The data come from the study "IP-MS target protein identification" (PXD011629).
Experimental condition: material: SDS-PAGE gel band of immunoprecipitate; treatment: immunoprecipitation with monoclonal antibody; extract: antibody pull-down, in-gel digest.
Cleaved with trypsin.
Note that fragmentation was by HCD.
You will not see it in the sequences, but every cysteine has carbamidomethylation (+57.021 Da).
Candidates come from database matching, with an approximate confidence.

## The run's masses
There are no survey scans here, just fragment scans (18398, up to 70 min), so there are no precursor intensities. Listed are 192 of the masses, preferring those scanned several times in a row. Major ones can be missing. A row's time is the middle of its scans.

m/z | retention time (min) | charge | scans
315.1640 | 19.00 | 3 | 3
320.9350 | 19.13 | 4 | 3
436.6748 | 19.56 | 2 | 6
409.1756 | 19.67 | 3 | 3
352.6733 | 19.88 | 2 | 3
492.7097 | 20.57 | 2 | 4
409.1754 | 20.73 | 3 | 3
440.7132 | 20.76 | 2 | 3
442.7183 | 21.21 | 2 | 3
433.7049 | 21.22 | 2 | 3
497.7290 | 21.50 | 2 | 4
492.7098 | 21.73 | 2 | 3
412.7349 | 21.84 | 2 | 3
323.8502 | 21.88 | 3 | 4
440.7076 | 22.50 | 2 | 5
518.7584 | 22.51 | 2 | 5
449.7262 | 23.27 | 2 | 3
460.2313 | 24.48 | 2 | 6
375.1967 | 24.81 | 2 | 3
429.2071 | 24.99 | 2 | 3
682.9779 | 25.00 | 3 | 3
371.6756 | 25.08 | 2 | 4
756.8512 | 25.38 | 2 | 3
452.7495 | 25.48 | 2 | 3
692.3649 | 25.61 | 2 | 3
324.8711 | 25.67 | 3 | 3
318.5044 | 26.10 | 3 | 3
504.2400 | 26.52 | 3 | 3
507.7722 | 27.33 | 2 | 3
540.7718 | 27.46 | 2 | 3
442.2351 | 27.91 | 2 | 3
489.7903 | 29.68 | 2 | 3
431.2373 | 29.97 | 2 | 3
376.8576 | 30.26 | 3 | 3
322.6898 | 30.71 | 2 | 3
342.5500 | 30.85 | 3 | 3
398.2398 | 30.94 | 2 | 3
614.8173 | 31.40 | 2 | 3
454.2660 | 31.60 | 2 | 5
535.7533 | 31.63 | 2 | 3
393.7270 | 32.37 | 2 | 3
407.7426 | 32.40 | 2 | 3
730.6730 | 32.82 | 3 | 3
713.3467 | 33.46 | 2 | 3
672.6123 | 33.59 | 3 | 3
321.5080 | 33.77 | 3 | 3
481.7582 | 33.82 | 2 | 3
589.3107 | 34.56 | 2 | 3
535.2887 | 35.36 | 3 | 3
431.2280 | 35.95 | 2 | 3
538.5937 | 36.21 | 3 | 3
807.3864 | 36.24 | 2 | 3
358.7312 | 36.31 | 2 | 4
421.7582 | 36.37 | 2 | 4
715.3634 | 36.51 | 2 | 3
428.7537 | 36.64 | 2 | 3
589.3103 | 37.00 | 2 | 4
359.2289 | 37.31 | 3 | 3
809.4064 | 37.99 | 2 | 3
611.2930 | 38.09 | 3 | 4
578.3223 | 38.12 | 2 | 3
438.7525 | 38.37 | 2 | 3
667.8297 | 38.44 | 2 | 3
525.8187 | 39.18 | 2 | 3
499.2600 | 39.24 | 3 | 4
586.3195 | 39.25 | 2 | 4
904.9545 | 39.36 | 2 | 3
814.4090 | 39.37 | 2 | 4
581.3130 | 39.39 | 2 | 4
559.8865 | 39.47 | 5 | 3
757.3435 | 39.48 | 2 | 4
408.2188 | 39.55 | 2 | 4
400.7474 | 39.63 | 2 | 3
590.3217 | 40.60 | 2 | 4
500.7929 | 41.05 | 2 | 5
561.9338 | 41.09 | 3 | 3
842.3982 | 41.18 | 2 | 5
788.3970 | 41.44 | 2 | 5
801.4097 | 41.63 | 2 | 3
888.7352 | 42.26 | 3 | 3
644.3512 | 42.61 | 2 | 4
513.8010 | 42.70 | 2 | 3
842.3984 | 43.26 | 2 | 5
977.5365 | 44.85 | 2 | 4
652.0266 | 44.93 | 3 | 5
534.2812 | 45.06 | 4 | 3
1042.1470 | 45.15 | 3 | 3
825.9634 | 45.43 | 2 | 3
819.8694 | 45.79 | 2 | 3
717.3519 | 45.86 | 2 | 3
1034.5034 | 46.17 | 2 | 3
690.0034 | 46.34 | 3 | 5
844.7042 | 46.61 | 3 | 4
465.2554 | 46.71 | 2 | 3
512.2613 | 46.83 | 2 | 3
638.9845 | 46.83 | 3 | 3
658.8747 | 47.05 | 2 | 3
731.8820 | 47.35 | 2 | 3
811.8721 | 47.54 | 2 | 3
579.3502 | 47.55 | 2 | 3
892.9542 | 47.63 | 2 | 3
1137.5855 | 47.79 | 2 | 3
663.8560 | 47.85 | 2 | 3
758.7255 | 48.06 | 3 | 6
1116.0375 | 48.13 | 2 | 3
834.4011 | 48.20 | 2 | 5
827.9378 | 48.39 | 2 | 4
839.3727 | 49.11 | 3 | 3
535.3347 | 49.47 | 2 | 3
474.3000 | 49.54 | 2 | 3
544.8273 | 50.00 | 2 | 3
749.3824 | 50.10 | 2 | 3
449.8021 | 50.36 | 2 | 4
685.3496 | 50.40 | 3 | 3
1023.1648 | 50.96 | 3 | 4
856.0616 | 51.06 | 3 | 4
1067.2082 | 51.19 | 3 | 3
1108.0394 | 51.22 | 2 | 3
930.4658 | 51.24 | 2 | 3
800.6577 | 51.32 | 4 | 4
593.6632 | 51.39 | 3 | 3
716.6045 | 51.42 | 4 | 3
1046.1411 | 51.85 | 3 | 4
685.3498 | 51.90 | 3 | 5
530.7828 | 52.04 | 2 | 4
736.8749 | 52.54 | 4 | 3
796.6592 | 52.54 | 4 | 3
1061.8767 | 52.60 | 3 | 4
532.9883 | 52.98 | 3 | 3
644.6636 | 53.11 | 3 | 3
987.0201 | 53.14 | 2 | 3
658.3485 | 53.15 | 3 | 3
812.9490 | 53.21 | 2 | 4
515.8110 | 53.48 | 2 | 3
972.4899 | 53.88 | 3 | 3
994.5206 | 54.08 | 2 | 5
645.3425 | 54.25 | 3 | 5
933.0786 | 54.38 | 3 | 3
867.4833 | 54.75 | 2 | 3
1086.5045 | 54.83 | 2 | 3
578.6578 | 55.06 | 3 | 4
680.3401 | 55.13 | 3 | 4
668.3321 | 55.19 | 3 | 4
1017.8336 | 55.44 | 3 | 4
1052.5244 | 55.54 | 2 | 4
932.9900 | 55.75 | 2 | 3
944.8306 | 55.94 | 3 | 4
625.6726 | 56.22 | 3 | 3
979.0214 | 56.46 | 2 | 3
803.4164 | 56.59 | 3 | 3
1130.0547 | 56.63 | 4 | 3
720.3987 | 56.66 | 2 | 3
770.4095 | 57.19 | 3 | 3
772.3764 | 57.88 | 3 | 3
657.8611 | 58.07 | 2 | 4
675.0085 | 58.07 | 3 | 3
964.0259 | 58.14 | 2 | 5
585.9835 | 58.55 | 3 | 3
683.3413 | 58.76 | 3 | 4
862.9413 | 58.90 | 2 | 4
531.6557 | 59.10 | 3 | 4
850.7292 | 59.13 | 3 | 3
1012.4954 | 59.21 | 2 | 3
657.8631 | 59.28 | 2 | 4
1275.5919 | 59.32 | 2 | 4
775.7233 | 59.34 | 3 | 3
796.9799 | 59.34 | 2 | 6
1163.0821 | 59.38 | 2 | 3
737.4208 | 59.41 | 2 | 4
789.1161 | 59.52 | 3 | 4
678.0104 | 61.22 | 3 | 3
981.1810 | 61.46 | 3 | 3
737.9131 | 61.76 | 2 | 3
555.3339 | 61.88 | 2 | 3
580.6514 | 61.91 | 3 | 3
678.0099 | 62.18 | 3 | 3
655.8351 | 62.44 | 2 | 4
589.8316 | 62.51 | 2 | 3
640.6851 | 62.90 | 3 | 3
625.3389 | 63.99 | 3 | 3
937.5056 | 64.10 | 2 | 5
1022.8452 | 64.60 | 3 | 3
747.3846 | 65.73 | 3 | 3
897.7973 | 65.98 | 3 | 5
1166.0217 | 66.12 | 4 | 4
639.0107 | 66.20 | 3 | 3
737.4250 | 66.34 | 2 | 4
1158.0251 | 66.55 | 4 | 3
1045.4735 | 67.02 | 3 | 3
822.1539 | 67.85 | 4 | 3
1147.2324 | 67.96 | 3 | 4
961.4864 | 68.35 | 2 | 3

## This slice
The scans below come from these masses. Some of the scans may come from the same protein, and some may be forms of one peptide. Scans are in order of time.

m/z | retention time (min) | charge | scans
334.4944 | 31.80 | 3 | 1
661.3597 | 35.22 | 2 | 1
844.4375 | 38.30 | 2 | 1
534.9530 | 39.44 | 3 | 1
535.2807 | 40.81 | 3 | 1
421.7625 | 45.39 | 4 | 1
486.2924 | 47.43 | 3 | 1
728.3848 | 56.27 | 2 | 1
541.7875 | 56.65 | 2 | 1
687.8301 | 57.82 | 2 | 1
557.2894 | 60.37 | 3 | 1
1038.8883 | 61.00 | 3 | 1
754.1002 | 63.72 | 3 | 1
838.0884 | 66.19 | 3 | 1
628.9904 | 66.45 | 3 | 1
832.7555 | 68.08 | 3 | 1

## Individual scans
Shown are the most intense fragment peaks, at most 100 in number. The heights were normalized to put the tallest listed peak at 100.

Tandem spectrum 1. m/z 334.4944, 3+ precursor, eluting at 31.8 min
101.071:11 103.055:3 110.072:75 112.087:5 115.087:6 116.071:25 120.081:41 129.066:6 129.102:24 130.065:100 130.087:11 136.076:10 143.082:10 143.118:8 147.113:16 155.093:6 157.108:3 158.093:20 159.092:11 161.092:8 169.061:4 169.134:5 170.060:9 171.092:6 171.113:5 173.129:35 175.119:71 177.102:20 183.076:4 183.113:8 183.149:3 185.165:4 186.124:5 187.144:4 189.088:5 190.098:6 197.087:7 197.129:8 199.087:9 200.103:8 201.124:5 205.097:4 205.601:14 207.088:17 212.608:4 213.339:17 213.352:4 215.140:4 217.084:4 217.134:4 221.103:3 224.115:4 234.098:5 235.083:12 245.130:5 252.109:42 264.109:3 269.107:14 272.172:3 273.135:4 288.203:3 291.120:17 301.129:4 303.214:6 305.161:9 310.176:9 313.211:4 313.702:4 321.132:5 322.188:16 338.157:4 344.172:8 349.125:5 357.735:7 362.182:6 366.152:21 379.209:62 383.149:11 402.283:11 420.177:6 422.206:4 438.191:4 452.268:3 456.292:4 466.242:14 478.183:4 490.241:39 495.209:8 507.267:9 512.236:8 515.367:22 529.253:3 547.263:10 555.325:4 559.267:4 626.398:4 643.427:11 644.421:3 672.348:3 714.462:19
Matches:
1. HNWGQGFR [99%]
From: Derlin-1 (DERL1, Q9BUN8, Homo sapiens)
Assigned peaks:
101.071,immonium Q
110.072,immonium H
112.087,immonium R-NH3
120.081,immonium F
157.108,y1-H2O
158.093,y1-NH3
159.092,immonium W
175.119,y1
224.115,a2
234.098,b2-H2O
235.083,b2-NH3
252.109,b2
305.161,y2-NH3
322.188,y2
362.182,y3-NH3
379.209,y3
420.177,b3-H2O
438.191,b3
478.183,b4-NH3
490.241,y4-NH3
495.209,b4
507.267,y4
547.263,y5-NH3
Likely co-fragmented peptide: STVAQLVKR (3+, m/z 334.54): b2 189.088, y2 303.214, y3 402.283, y4 515.367, y5 643.427, y6 714.462

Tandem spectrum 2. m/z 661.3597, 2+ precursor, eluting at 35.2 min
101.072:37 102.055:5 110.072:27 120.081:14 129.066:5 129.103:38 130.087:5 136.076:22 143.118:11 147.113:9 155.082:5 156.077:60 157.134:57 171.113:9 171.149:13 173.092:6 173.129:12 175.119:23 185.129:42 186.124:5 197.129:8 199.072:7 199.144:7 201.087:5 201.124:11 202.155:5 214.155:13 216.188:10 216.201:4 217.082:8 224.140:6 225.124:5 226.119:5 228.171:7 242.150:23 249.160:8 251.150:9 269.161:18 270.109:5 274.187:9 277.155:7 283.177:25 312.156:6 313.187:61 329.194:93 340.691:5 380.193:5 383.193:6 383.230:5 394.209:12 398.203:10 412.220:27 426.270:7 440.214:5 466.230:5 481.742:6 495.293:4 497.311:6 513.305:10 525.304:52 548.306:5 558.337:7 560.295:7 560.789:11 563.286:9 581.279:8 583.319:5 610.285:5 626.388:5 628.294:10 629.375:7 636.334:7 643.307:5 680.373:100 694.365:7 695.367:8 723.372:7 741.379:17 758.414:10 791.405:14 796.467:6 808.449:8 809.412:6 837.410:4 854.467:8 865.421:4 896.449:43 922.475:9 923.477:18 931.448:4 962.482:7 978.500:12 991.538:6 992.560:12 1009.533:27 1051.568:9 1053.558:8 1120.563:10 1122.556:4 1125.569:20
Matches:
1. ALQLSEPGKEIH [99%]
From: Transmembrane protein 126A (TMEM126A, Q9H061, Homo sapiens)
Assigned peaks:
101.072,immonium Q
102.055,immonium E
110.072,immonium H
156.077,y1
157.134,a2
185.129,b2
251.150,y2-H2O
269.161,y2
283.177,internal-PGK
313.187,b3
340.691,y6++
380.193,y3-H2O
398.203,y3
412.220,internal-EPGK
426.270,b4
440.214,y8-NH3++
495.293,b5-H2O
513.305,b5
525.304,internal-PGKEI
560.295,y10-H2O++
560.789,y10-NH3++
583.319,y5
680.373,y6
791.405,y7-H2O
809.412,y7
896.449,y8
1009.533,y9
1053.558,b10
1120.563,y10-NH3

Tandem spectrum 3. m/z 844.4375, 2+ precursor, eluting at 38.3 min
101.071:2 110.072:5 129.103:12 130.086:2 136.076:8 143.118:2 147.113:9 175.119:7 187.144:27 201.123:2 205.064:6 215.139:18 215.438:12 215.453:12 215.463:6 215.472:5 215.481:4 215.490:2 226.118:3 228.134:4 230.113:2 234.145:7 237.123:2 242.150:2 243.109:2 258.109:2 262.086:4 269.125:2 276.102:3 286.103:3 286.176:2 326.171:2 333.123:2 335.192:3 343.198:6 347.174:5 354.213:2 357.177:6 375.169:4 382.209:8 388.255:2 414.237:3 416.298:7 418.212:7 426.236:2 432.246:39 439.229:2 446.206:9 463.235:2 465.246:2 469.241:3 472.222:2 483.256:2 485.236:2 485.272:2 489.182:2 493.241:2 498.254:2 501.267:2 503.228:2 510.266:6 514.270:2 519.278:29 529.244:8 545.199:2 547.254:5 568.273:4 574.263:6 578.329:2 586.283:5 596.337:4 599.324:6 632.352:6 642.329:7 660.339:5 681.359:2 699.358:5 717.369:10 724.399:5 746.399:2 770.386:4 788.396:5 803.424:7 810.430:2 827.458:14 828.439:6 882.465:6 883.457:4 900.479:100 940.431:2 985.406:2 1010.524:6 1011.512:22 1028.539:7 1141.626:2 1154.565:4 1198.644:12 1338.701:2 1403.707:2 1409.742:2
Matches:
1. TLAGM[Oxidation]GLQPGNISPTSK [99%]
From: Protein kinase C eta type (PRKCH, P24723, Homo sapiens)
Assigned peaks:
101.071,immonium Q
129.103,y1-H2O
130.086,y1-NH3
147.113,y1
187.144,a2
201.123,internal-IS
205.064,internal-GM[Oxidation]
215.139,b2
226.118,internal-QP
228.134,internal-NI
234.145,y2
242.150,internal-LQ
262.086,internal-GM[Oxidation]G
269.125,internal-PGN
276.102,internal-AGM[Oxidation]
286.176,b3
333.123,internal-AGM[Oxidation]G
335.192,y3
343.198,b4
375.169,internal-GM[Oxidation]GL
382.209,internal-PGNI
414.237,y4-H2O
426.236,b5-CH4SO
432.246,y4
446.206,internal-M[Oxidation]GLQ
469.241,internal-PGNIS
472.222,b5-H2O
483.256,b6-CH4SO
501.267,y5-H2O
519.278,y5
529.244,b6-H2O
547.254,b6
596.337,b7-CH4SO
642.329,b7-H2O
660.339,b7
724.399,b8-CH4SO
746.399,y7
770.386,b8-H2O
788.396,b8
803.424,y8
882.465,y9-H2O
883.457,y9-NH3
900.479,y9
1010.524,y10-H2O
1011.512,y10-NH3
1028.539,y10
1141.626,y11
1198.644,y12
1338.701,y14-CH4SO
1409.742,y15-CH4SO

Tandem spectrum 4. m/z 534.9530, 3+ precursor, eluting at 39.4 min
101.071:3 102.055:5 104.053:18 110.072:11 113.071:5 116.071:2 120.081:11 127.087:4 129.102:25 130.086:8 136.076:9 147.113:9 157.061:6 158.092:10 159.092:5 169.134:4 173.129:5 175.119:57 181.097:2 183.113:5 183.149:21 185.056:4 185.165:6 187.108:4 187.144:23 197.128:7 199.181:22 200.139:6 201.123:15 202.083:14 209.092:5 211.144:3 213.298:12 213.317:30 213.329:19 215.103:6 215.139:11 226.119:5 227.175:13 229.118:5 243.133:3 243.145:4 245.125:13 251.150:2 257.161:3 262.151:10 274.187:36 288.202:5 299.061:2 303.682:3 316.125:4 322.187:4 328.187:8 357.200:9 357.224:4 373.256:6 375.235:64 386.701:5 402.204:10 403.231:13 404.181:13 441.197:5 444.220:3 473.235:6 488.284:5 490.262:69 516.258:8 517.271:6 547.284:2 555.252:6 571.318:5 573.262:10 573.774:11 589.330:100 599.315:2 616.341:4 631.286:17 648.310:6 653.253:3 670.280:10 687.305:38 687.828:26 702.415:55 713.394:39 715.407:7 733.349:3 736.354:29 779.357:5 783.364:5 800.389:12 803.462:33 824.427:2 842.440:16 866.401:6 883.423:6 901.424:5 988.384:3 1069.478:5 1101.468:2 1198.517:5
Matches:
1. SNNKENITIVDISR [99%]
From: Transmembrane protein 126A (TMEM126A, Q9H061, Homo sapiens)
Assigned peaks:
102.055,immonium E
158.092,y1-NH3
173.129,internal-IS-CO
175.119,y1
183.113,internal-IS-H2O
185.056,b2-NH3
187.108,internal-VD-CO
187.144,internal-IT-CO
197.128,internal-IT-H2O
201.123,internal-IS
202.083,b2
215.103,internal-VD
215.139,internal-IT
229.118,internal-DI
243.145,internal-NK
245.125,y2-NH3
262.151,y2
316.125,b3
328.187,internal-IVD
357.224,y3-H2O
375.235,y3
444.220,b4
473.235,y4-NH3
490.262,y4
555.252,b5-H2O
571.318,y5-H2O
573.262,b5
589.330,y5
670.280,b6-NH3
687.305,b6
702.415,y6
783.364,b7-NH3
800.389,b7
803.462,y7
883.423,b8-H2O

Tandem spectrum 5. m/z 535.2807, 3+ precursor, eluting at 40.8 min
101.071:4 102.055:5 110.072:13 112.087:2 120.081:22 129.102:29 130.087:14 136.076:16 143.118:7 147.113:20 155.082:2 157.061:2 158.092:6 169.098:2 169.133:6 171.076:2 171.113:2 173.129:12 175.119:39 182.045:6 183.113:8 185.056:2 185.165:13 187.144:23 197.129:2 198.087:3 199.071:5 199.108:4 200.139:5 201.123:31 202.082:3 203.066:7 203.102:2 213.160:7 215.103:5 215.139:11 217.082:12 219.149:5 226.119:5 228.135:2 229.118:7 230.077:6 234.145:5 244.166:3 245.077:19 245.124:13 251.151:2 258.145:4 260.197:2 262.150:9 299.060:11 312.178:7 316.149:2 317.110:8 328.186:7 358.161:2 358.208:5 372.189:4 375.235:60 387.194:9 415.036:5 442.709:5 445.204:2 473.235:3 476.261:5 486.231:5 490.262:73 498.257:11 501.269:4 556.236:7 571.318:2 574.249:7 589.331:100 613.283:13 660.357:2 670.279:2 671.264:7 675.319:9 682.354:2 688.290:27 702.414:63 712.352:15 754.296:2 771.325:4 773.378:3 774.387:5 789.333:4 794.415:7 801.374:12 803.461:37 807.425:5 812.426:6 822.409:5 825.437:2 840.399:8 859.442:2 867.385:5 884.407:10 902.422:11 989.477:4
Compared with scan 4, this peptide measures about 0.98 Da heavier. The peaks in common include that scan's y1, y2, y3, y4, y5, y6 and y7. Moved by the same mass: that scan's b2 to 203.066, b3 to 317.110, b4 to 445.204, b5 to 574.249, b6 to 688.290.
Matches:
1. SN[Deamidated]NKENITIVDISR [70%]
2. SNN[Deamidated]KENITIVDISR [30%]
The site of the modification is ambiguous.
From: Transmembrane protein 126A (TMEM126A, Q9H061, Homo sapiens)
Assigned peaks (top candidate):
102.055,immonium E
112.087,immonium R-NH3
158.092,y1-NH3
173.129,internal-IS-CO
175.119,y1
183.113,internal-IS-H2O
185.056,b2-H2O
185.165,internal-IV-CO
187.144,internal-IT-CO
197.129,internal-IT-H2O
200.139,internal-NI-CO
201.123,internal-IS
202.082,internal-N[Deamidated]N-CO
203.066,b2
213.160,internal-IV
215.103,internal-VD
215.139,internal-IT
228.135,internal-NI
229.118,internal-DI
230.077,internal-N[Deamidated]N
245.124,y2-NH3
258.145,internal-KE
262.150,y2
316.149,internal-DIS
317.110,b3
328.186,internal-IVD
358.208,y3-NH3
372.189,internal-NKE
375.235,y3
442.709,b8-H2O++
445.204,b4
473.235,y4-NH3
486.231,internal-NKEN
490.262,y4
556.236,b5-H2O
571.318,y5-H2O
574.249,b5
589.331,y5
670.279,b6-H2O
671.264,b6-NH3
688.290,b6
702.414,y6
773.378,a7
801.374,b7
803.461,y7
884.407,b8-H2O
902.422,b8

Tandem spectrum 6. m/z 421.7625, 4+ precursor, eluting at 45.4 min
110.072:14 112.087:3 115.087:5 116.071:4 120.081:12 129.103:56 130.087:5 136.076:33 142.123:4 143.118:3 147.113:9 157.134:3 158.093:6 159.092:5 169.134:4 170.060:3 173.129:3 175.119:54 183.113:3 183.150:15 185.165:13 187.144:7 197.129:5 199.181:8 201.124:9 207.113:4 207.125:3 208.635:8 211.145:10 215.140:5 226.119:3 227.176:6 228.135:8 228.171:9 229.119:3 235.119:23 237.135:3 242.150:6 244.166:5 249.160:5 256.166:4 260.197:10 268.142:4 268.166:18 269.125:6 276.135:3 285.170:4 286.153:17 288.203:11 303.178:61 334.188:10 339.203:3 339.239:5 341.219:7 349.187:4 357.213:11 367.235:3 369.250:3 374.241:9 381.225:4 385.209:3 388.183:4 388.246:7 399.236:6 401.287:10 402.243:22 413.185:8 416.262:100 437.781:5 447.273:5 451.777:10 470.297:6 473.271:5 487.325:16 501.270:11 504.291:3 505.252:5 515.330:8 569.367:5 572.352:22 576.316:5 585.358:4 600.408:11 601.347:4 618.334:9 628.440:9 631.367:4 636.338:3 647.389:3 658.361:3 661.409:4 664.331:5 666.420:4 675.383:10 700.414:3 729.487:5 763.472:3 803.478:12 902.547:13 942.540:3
Matches:
1. VKEVLPHVPLGVIQR [98%]
From: Lipid droplet-regulating VLDL assembly factor AUP1 (AUP1, Q9Y679, Homo sapiens)
Assigned peaks:
110.072,immonium H
112.087,immonium R-NH3
158.093,y1-NH3
169.134,internal-VP-CO
175.119,y1
197.129,internal-VP
201.124,internal-EV-CO
207.125,internal-PH-CO
208.635,y3++
211.145,b2-NH3
228.171,b2
229.119,internal-EV
235.119,internal-PH
237.135,internal-HV
242.150,internal-IQ
268.166,internal-PLG
285.170,y2-H2O
286.153,y2-NH3
303.178,y2
334.188,internal-PHV
339.203,b3-H2O
341.219,internal-VIQ
357.213,b3
367.235,internal-VPLG
399.236,y3-NH3
402.243,b7++
416.262,y3
447.273,internal-VLPH
451.777,b8++
470.297,internal-KEVL
515.330,y4
569.367,b5
572.352,y5
585.358,b11++
601.347,internal-PHVPLG
666.420,b6
803.478,b7
902.547,b8

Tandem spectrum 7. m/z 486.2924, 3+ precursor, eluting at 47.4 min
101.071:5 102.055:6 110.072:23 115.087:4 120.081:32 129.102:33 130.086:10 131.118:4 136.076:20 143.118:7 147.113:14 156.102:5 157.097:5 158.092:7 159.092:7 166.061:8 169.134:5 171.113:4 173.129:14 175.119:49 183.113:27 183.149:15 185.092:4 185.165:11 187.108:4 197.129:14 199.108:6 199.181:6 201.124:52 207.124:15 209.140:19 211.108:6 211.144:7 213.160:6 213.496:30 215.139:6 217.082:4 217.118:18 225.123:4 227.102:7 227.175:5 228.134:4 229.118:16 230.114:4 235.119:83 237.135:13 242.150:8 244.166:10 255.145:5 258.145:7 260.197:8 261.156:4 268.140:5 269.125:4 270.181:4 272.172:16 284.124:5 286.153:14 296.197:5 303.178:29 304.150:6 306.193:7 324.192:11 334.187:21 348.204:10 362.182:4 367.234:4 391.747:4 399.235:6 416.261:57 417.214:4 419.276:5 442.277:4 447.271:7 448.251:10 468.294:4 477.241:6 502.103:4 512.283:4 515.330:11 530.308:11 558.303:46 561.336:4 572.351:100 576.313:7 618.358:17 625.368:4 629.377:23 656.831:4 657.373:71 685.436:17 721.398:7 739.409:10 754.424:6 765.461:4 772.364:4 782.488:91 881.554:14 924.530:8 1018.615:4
Compared with scan 6, this peptide measures about 227.17 Da lighter. Shared peaks include that scan's y1, y2, y3, y4 and y5. Shifted by that mass: scan 6's b7 to 576.313 (b5 here).
Matches:
1. EVLPHVPLGVIQR [99%]
From: Lipid droplet-regulating VLDL assembly factor AUP1 (AUP1, Q9Y679, Homo sapiens)
Assigned peaks:
101.071,immonium Q
102.055,a1
110.072,immonium H
129.102,internal-GV-CO
143.118,internal-LG-CO
157.097,internal-GV
158.092,y1-NH3
169.134,internal-VP-CO
171.113,internal-LG
175.119,y1
183.149,internal-LP-CO
185.165,internal-VL-CO
197.129,internal-VP
201.124,a2
207.124,internal-PH-CO
209.140,internal-HV-CO
211.108,b2-H2O
211.144,internal-LP
213.160,internal-VL
229.118,b2
235.119,internal-PH
237.135,internal-HV
242.150,internal-IQ
270.181,internal-LGV
286.153,y2-NH3
303.178,y2
324.192,b3-H2O
334.187,internal-PHV
348.204,internal-LPH
367.234,internal-VPLG
391.747,y7++
399.235,y3-NH3
416.261,y3
447.271,internal-VLPH
515.330,y4
558.303,b5-H2O
572.351,y5
576.313,b5
657.373,b6-H2O
685.436,y6
754.424,b7-H2O
765.461,y7-NH3
782.488,y7
881.554,y8
924.530,b9-H2O
1018.615,y9

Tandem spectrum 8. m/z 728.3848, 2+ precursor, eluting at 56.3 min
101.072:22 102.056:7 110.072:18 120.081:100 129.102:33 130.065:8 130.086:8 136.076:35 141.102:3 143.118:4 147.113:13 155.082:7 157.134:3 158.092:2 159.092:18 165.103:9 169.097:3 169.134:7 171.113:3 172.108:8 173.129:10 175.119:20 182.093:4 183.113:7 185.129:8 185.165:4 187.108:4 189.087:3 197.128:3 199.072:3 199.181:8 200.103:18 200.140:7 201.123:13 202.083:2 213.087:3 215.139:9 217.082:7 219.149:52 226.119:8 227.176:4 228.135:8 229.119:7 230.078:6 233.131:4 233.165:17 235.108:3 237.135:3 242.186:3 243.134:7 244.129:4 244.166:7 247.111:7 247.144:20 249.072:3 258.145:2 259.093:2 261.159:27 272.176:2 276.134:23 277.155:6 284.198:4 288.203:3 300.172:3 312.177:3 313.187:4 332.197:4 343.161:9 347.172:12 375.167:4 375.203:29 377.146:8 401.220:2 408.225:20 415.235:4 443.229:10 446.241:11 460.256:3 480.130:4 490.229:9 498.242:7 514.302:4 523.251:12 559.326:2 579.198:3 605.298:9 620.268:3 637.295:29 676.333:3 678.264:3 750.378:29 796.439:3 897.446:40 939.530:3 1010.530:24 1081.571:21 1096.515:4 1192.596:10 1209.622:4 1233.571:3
Matches:
1. VFQALFLNDFNK [99%]
From: SET domain-containing protein 9 (SETD9, Q8NE22, Homo sapiens)
Assigned peaks:
101.072,immonium Q
120.081,immonium F
129.102,y1-H2O
130.086,y1-NH3
147.113,y1
157.134,internal-AL-CO
172.108,internal-QA-CO
185.129,internal-AL
200.103,internal-QA
200.140,internal-LN-CO
202.083,internal-ND-CO
219.149,a2
228.135,internal-LN
230.078,internal-ND
244.129,y2-NH3
247.144,b2
261.159,y2
276.134,internal-FQ
313.187,internal-QAL
332.197,internal-ALF
343.161,internal-LND
347.172,internal-FQA
375.203,b3
377.146,internal-NDF
408.225,y3
446.241,b4
460.256,internal-FQAL
490.229,internal-FLND
523.251,y4
559.326,b5
620.268,y5-NH3
637.295,y5
750.378,y6
897.446,y7
1010.530,y8
1081.571,y9
1192.596,y10-NH3
1209.622,y10

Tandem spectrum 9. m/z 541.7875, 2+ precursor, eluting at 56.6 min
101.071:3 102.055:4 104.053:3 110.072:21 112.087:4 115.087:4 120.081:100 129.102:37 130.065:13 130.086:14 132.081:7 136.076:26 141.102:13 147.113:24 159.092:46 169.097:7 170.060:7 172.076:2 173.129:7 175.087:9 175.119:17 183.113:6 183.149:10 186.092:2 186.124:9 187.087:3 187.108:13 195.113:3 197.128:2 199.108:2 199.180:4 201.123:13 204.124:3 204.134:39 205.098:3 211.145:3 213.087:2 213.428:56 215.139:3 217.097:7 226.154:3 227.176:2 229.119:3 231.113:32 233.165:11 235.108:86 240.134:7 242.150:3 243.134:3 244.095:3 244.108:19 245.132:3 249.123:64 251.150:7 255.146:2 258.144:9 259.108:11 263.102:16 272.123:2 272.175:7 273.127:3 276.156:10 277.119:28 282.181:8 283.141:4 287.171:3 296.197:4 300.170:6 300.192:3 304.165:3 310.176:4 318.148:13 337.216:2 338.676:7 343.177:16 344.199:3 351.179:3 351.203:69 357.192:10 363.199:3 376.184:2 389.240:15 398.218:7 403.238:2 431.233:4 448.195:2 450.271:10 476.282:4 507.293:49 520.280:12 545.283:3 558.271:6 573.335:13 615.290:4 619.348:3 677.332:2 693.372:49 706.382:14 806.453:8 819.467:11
Matches:
1. EFIWGVFGK [99%]
From: Protein kinase C eta type (PRKCH, P24723, Homo sapiens)
Assigned peaks:
102.055,a1
120.081,immonium F
129.102,y1-H2O
130.086,y1-NH3
147.113,y1
159.092,immonium W
186.124,y2-H2O
187.108,y2-NH3
204.134,y2
205.098,internal-FG
244.108,internal-WG
249.123,a2
259.108,b2-H2O
272.175,internal-IW-CO
277.119,b2
300.170,internal-IW
304.165,internal-GVF
338.676,y6-NH3++
343.177,internal-WGV
351.203,y3
357.192,internal-IWG
450.271,y4
507.293,y5
558.271,b4-H2O
615.290,b5-H2O
693.372,y6
806.453,y7

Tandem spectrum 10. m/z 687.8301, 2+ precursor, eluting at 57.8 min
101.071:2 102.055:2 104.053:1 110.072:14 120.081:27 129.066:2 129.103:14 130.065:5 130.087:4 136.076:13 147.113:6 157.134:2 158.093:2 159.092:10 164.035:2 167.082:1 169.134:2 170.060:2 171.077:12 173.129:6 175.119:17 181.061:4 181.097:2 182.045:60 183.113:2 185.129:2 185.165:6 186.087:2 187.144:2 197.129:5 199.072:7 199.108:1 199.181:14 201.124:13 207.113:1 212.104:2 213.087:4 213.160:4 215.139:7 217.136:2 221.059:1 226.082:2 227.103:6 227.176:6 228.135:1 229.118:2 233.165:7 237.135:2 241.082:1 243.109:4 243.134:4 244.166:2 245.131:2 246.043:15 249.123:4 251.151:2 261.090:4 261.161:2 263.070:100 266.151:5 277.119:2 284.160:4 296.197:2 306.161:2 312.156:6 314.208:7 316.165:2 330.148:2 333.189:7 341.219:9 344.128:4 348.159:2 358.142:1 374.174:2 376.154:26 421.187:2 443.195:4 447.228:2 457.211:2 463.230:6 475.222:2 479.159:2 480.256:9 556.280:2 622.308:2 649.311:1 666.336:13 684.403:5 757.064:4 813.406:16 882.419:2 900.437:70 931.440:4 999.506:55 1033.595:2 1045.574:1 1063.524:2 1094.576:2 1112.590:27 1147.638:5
Matches:
1. DM[Oxidation]IVSFWFGTR [99%]
From: Derlin-1 (DERL1, Q9BUN8, Homo sapiens)
Assigned peaks:
104.053,immonium M
120.081,immonium F
158.093,y1-NH3
159.092,immonium W
175.119,y1
185.165,internal-IV-CO
199.072,b2-CH4SO
213.160,internal-IV
263.070,b2
312.156,b3-CH4SO
316.165,y3-NH3
333.189,y3
348.159,a3
358.142,b3-H2O
376.154,b3
421.187,internal-SFW
447.228,a4
457.211,b4-H2O
463.230,y4-NH3
475.222,b4
480.256,y4
649.311,y5-NH3
666.336,y5
813.406,y6
882.419,y7-H2O
900.437,y7
999.506,y8
1094.576,y9-H2O
1112.590,y9

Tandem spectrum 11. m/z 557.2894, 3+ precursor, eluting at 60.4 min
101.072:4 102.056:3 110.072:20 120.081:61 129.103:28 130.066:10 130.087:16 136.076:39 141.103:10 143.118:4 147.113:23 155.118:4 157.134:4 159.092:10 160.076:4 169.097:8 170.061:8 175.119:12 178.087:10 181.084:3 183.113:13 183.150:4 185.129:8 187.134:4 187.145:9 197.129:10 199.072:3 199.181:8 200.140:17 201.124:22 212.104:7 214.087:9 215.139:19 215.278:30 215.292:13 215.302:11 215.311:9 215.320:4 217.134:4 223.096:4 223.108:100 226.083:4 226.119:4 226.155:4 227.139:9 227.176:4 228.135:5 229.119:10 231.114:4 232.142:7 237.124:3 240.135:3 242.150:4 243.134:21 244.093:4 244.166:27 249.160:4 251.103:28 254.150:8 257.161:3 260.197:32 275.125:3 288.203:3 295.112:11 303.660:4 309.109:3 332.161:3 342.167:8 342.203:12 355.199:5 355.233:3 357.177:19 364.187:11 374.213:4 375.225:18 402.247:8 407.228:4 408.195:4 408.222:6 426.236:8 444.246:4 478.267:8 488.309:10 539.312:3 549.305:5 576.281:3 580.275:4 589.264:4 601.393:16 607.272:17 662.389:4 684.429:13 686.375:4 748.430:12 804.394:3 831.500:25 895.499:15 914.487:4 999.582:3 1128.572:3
Matches:
1. SYLENPAFM[Oxidation]LLDLK [99%]
From: Lipoamide acyltransferase component of branched-chain alpha-keto acid dehydrogenase complex, mitochondrial (DBT, P11182, Homo sapiens)
Assigned peaks:
102.056,immonium E
120.081,immonium F
129.103,y1-H2O
130.087,y1-NH3
136.076,immonium Y
147.113,y1
223.108,a2
251.103,b2
260.197,y2
342.203,internal-LLD
357.177,internal-LEN
364.187,b3
374.213,internal-M[Oxidation]LL
375.225,y3
408.195,internal-FM[Oxidation]L
488.309,y4
589.264,b5-H2O
601.393,y5
607.272,b5
684.429,y6-CH4SO
748.430,y6
831.500,y7-CH4SO
895.499,y7

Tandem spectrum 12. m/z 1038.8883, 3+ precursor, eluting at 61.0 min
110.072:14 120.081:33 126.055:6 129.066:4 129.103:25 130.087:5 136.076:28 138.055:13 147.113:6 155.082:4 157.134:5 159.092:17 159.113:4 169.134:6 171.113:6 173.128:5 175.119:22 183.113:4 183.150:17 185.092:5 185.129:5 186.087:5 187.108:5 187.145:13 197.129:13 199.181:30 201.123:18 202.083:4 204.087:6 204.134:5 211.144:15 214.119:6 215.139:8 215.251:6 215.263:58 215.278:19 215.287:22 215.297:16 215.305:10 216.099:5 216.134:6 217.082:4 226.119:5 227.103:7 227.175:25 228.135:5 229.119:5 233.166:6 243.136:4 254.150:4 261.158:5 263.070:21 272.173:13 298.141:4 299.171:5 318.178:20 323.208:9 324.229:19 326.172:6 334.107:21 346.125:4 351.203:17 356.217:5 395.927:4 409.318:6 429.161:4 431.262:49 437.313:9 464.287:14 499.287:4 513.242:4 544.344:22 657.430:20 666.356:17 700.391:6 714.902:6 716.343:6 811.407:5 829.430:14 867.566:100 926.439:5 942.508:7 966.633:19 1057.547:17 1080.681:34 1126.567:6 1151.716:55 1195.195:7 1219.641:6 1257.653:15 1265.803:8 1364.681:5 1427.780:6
Matches:
1. LLESKEELDSLM[Oxidation]TDETIANVPILILGNK [99%]
From: Small COPII coat GTPase SAR1B (SAR1B, Q9Y6B6, Homo sapiens)
Assigned peaks:
129.103,y1-H2O
130.087,y1-NH3
147.113,y1
199.181,a2
216.134,y4++
227.175,b2
261.158,y2
299.171,internal-IAN
318.178,y3
324.229,internal-PIL
346.125,internal-TDE
356.217,b3
431.262,y4
437.313,internal-PILI
544.344,y5
657.430,y6
700.391,b6
829.430,b7
867.566,y8
942.508,b8
966.633,y9
1057.547,b9
1080.681,y10
1126.567,b10-H2O
1151.716,y11
1257.653,b11

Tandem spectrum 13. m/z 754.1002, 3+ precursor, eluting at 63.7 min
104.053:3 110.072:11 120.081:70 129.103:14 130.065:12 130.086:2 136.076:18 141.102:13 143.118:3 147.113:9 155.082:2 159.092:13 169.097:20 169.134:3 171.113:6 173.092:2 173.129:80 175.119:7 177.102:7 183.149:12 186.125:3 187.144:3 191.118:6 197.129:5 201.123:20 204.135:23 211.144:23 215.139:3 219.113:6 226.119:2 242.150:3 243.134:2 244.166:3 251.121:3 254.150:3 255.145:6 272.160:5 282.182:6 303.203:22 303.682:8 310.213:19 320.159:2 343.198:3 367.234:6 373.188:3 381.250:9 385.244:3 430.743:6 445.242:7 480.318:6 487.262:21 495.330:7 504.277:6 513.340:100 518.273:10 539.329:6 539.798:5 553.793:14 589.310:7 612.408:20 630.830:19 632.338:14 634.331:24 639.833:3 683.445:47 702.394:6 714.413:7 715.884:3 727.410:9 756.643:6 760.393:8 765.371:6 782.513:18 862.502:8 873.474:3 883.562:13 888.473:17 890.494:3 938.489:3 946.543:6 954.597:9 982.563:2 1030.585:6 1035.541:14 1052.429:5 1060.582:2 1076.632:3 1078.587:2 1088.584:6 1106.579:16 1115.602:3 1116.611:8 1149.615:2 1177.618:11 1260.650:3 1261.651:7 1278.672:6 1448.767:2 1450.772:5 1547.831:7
Matches:
1. SIPAITRYWFAATVAVPLVGK [95%]
From: Derlin-1 (DERL1, Q9BUN8, Homo sapiens)
Assigned peaks:
120.081,immonium F
129.103,y1-H2O
130.086,y1-NH3
136.076,immonium Y
141.102,internal-PA-CO
143.118,internal-VA-CO
147.113,y1
155.082,internal-AT-H2O
159.092,immonium W
169.097,internal-PA
169.134,internal-VP-CO
171.113,internal-VA
173.092,internal-AT
173.129,a2
183.149,internal-IP-CO
186.125,y2-H2O
187.144,internal-IT-CO
191.118,internal-FA-CO
197.129,internal-VP
201.123,b2
204.135,y2
211.144,internal-IP
215.139,internal-IT
219.113,internal-FA
254.150,internal-ATV-H2O
272.160,internal-ATV
282.182,internal-IPA
303.203,y3
310.213,internal-VPL
343.198,internal-AATV
367.234,internal-VAVP
381.250,internal-AVPL
513.340,y5
539.329,internal-PAITR
612.408,y6
683.445,y7
702.394,internal-PAITRY
782.513,y8
883.562,y9
946.543,y17++
954.597,y10
1030.585,y19++
1088.584,b9

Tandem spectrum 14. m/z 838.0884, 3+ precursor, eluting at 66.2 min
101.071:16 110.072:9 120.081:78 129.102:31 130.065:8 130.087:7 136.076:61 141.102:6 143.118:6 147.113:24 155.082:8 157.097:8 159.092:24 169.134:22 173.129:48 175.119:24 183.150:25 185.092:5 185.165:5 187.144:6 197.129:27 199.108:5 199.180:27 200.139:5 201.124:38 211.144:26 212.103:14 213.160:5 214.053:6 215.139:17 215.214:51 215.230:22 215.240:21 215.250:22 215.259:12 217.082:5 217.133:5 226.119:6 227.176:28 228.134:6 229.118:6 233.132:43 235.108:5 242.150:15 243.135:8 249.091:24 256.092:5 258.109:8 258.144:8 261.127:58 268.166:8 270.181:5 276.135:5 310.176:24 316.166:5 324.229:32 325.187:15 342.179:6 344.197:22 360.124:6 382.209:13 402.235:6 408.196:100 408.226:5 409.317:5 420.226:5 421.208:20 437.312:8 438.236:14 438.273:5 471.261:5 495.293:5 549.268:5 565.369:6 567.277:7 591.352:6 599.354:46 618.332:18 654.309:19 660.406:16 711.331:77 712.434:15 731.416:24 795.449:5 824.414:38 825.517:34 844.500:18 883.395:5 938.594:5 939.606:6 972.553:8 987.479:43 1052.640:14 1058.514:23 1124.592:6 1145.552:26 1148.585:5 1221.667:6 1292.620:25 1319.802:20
Matches:
1. M[Oxidation]LFPILLQTM[Oxidation]FSAYLGSEQYK [99%]
From: Transmembrane protein 126A (TMEM126A, Q9H061, Homo sapiens)
Assigned peaks:
101.071,immonium Q
120.081,immonium F
129.102,y1-H2O
130.087,y1-NH3
136.076,immonium Y
147.113,y1
183.150,internal-PI-CO
197.129,b2-CH4SO
211.144,internal-PI
217.082,internal-SE
233.132,a2
235.108,internal-FS
242.150,internal-LQ
249.091,internal-TM[Oxidation]
258.109,internal-EQ
258.144,internal-LGS
261.127,b2
310.176,y2
324.229,internal-PIL
344.197,b3-CH4SO
408.196,b3
420.226,y3-H2O
421.208,y3-NH3
437.312,internal-PILL
438.236,y3
549.268,y4-H2O
565.369,internal-PILLQ
567.277,y4
618.332,b5
654.309,y5
711.331,y6
731.416,b6
824.414,y7
844.500,b7
972.553,b8
987.479,y8
1058.514,y9
1145.552,y10
1292.620,y11
Likely co-fragmented peptide: ILEPGLNILIPVLDR (2+, m/z 838.01): y1 175.119, b2 227.176, y5 599.354, y6 712.434, y7 825.517, y9 1052.640, y12 1319.802

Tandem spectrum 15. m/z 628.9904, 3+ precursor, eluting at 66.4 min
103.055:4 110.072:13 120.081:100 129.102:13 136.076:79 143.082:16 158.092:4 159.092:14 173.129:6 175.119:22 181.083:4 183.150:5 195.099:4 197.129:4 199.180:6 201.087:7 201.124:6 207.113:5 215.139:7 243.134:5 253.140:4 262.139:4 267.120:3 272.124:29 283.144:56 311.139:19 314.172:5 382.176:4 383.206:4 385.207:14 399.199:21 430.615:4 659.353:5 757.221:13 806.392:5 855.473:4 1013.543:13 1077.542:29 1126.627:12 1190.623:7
Matches:
1. FYAAEIISALM[Oxidation]FLHDK [99%]
From: Protein kinase C eta type (PRKCH, P24723, Homo sapiens)
Assigned peaks:
110.072,immonium H
120.081,immonium F
129.102,y1-H2O
136.076,immonium Y
143.082,internal-AA
173.129,internal-IS-CO
201.087,internal-AE
201.124,internal-IS
215.139,internal-EI-CO
243.134,internal-EI
262.139,y2
272.124,internal-AAE
283.144,a2
311.139,b2
314.172,internal-AEI
382.176,b3
385.207,internal-AAEI
399.199,y3
659.353,y5
806.392,y6
855.473,y7-CH4SO
1013.543,y9-CH4SO
1077.542,y9
1126.627,y10-CH4SO
1190.623,y10

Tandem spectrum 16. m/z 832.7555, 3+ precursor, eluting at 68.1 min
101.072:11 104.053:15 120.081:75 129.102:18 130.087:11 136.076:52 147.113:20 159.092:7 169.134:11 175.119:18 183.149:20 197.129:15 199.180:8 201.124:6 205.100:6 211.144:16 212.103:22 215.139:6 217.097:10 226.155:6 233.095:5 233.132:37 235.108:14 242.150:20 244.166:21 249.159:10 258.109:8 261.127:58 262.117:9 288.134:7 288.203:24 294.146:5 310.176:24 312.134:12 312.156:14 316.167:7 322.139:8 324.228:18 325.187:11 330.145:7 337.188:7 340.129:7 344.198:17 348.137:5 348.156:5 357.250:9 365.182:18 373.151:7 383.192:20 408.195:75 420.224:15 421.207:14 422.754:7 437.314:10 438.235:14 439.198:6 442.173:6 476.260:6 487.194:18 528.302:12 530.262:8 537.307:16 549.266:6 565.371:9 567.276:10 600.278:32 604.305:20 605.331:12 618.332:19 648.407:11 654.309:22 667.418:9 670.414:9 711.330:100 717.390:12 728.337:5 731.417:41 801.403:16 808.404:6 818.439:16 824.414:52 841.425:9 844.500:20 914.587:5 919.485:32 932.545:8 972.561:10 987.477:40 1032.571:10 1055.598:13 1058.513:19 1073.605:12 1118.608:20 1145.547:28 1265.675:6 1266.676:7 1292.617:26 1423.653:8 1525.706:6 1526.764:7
Compared with scan 14, the neutral mass is about 16.00 Da lighter. The peaks in common include that scan's y4, y5, y6, y7, y8, y9, y10 and y11.
Matches:
1. M[Oxidation]LFPILLQTMFSAYLGSEQYK [99%]
From: Transmembrane protein 126A (TMEM126A, Q9H061, Homo sapiens)
Assigned peaks:
101.072,immonium Q
104.053,immonium M
120.081,immonium F
129.102,y1-H2O
130.087,y1-NH3
136.076,immonium Y
147.113,y1
183.149,internal-PI-CO
197.129,b2-CH4SO
205.100,internal-TM-CO
211.144,internal-PI
217.097,internal-FS-H2O
233.095,internal-TM
233.132,a2
235.108,internal-FS
242.150,internal-LQ
258.109,internal-EQ
261.127,b2
310.176,y2
322.139,internal-SAY
324.228,internal-PIL
344.198,b3-CH4SO
408.195,b3
420.224,y3-H2O
421.207,y3-NH3
437.314,internal-PILL
438.235,y3
549.266,y4-H2O
565.371,internal-PILLQ
567.276,y4
618.332,b5
654.309,y5
667.418,b6-CH4SO
711.330,y6
731.417,b6
824.414,y7
844.500,b7
972.561,b8
987.477,y8
1055.598,b9-H2O
1058.513,y9
1073.605,b9
1145.547,y10
1292.617,y11
1423.653,y12

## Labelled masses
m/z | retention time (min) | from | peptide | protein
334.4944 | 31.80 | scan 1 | HNWGQGFR | DERL1
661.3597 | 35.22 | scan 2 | ALQLSEPGKEIH | TMEM126A
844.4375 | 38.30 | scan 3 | TLAGM[Oxidation]GLQPGNISPTSK | PRKCH
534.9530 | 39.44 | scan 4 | SNNKENITIVDISR | TMEM126A
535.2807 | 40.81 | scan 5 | SN[Deamidated]NKENITIVDISR (site uncertain) | TMEM126A
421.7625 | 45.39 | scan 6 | VKEVLPHVPLGVIQR | AUP1
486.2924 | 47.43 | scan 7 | EVLPHVPLGVIQR | AUP1
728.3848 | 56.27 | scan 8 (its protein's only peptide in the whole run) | VFQALFLNDFNK | SETD9 (rests on one peptide)
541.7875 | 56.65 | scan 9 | EFIWGVFGK | PRKCH
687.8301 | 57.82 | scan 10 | DM[Oxidation]IVSFWFGTR | DERL1
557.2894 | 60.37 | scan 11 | SYLENPAFM[Oxidation]LLDLK | DBT
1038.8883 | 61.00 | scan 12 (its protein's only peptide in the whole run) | LLESKEELDSLM[Oxidation]TDETIANVPILILGNK | SAR1B (rests on one peptide)
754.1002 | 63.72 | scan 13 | SIPAITRYWFAATVAVPLVGK | DERL1
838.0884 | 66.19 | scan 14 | M[Oxidation]LFPILLQTM[Oxidation]FSAYLGSEQYK | TMEM126A
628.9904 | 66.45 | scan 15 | FYAAEIISALM[Oxidation]FLHDK | PRKCH
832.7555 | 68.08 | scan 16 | M[Oxidation]LFPILLQTMFSAYLGSEQYK | TMEM126A

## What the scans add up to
- Scans 1, 10 and 13: 3 peptides of Derlin-1 (DERL1, Q9BUN8, Homo sapiens). These scans cover residues 10-30, 139-149 and 240-247 of its 251 residues.
- Scans 2, 4, 5, 14 and 16: 3 peptides of Transmembrane protein 126A (TMEM126A, Q9H061, Homo sapiens). These scans cover residues 6-19, 159-179 and 184-195 of its 195 residues.
- Scans 3, 9 and 15: 3 peptides of Protein kinase C eta type (PRKCH, P24723, Homo sapiens). These scans cover residues 190-198, 305-321 and 458-473 of its 683 residues.
- Scans 6 and 7: 2 peptides of Lipid droplet-regulating VLDL assembly factor AUP1 (AUP1, Q9Y679, Homo sapiens). These scans cover residues 304-318 of its 410 residues.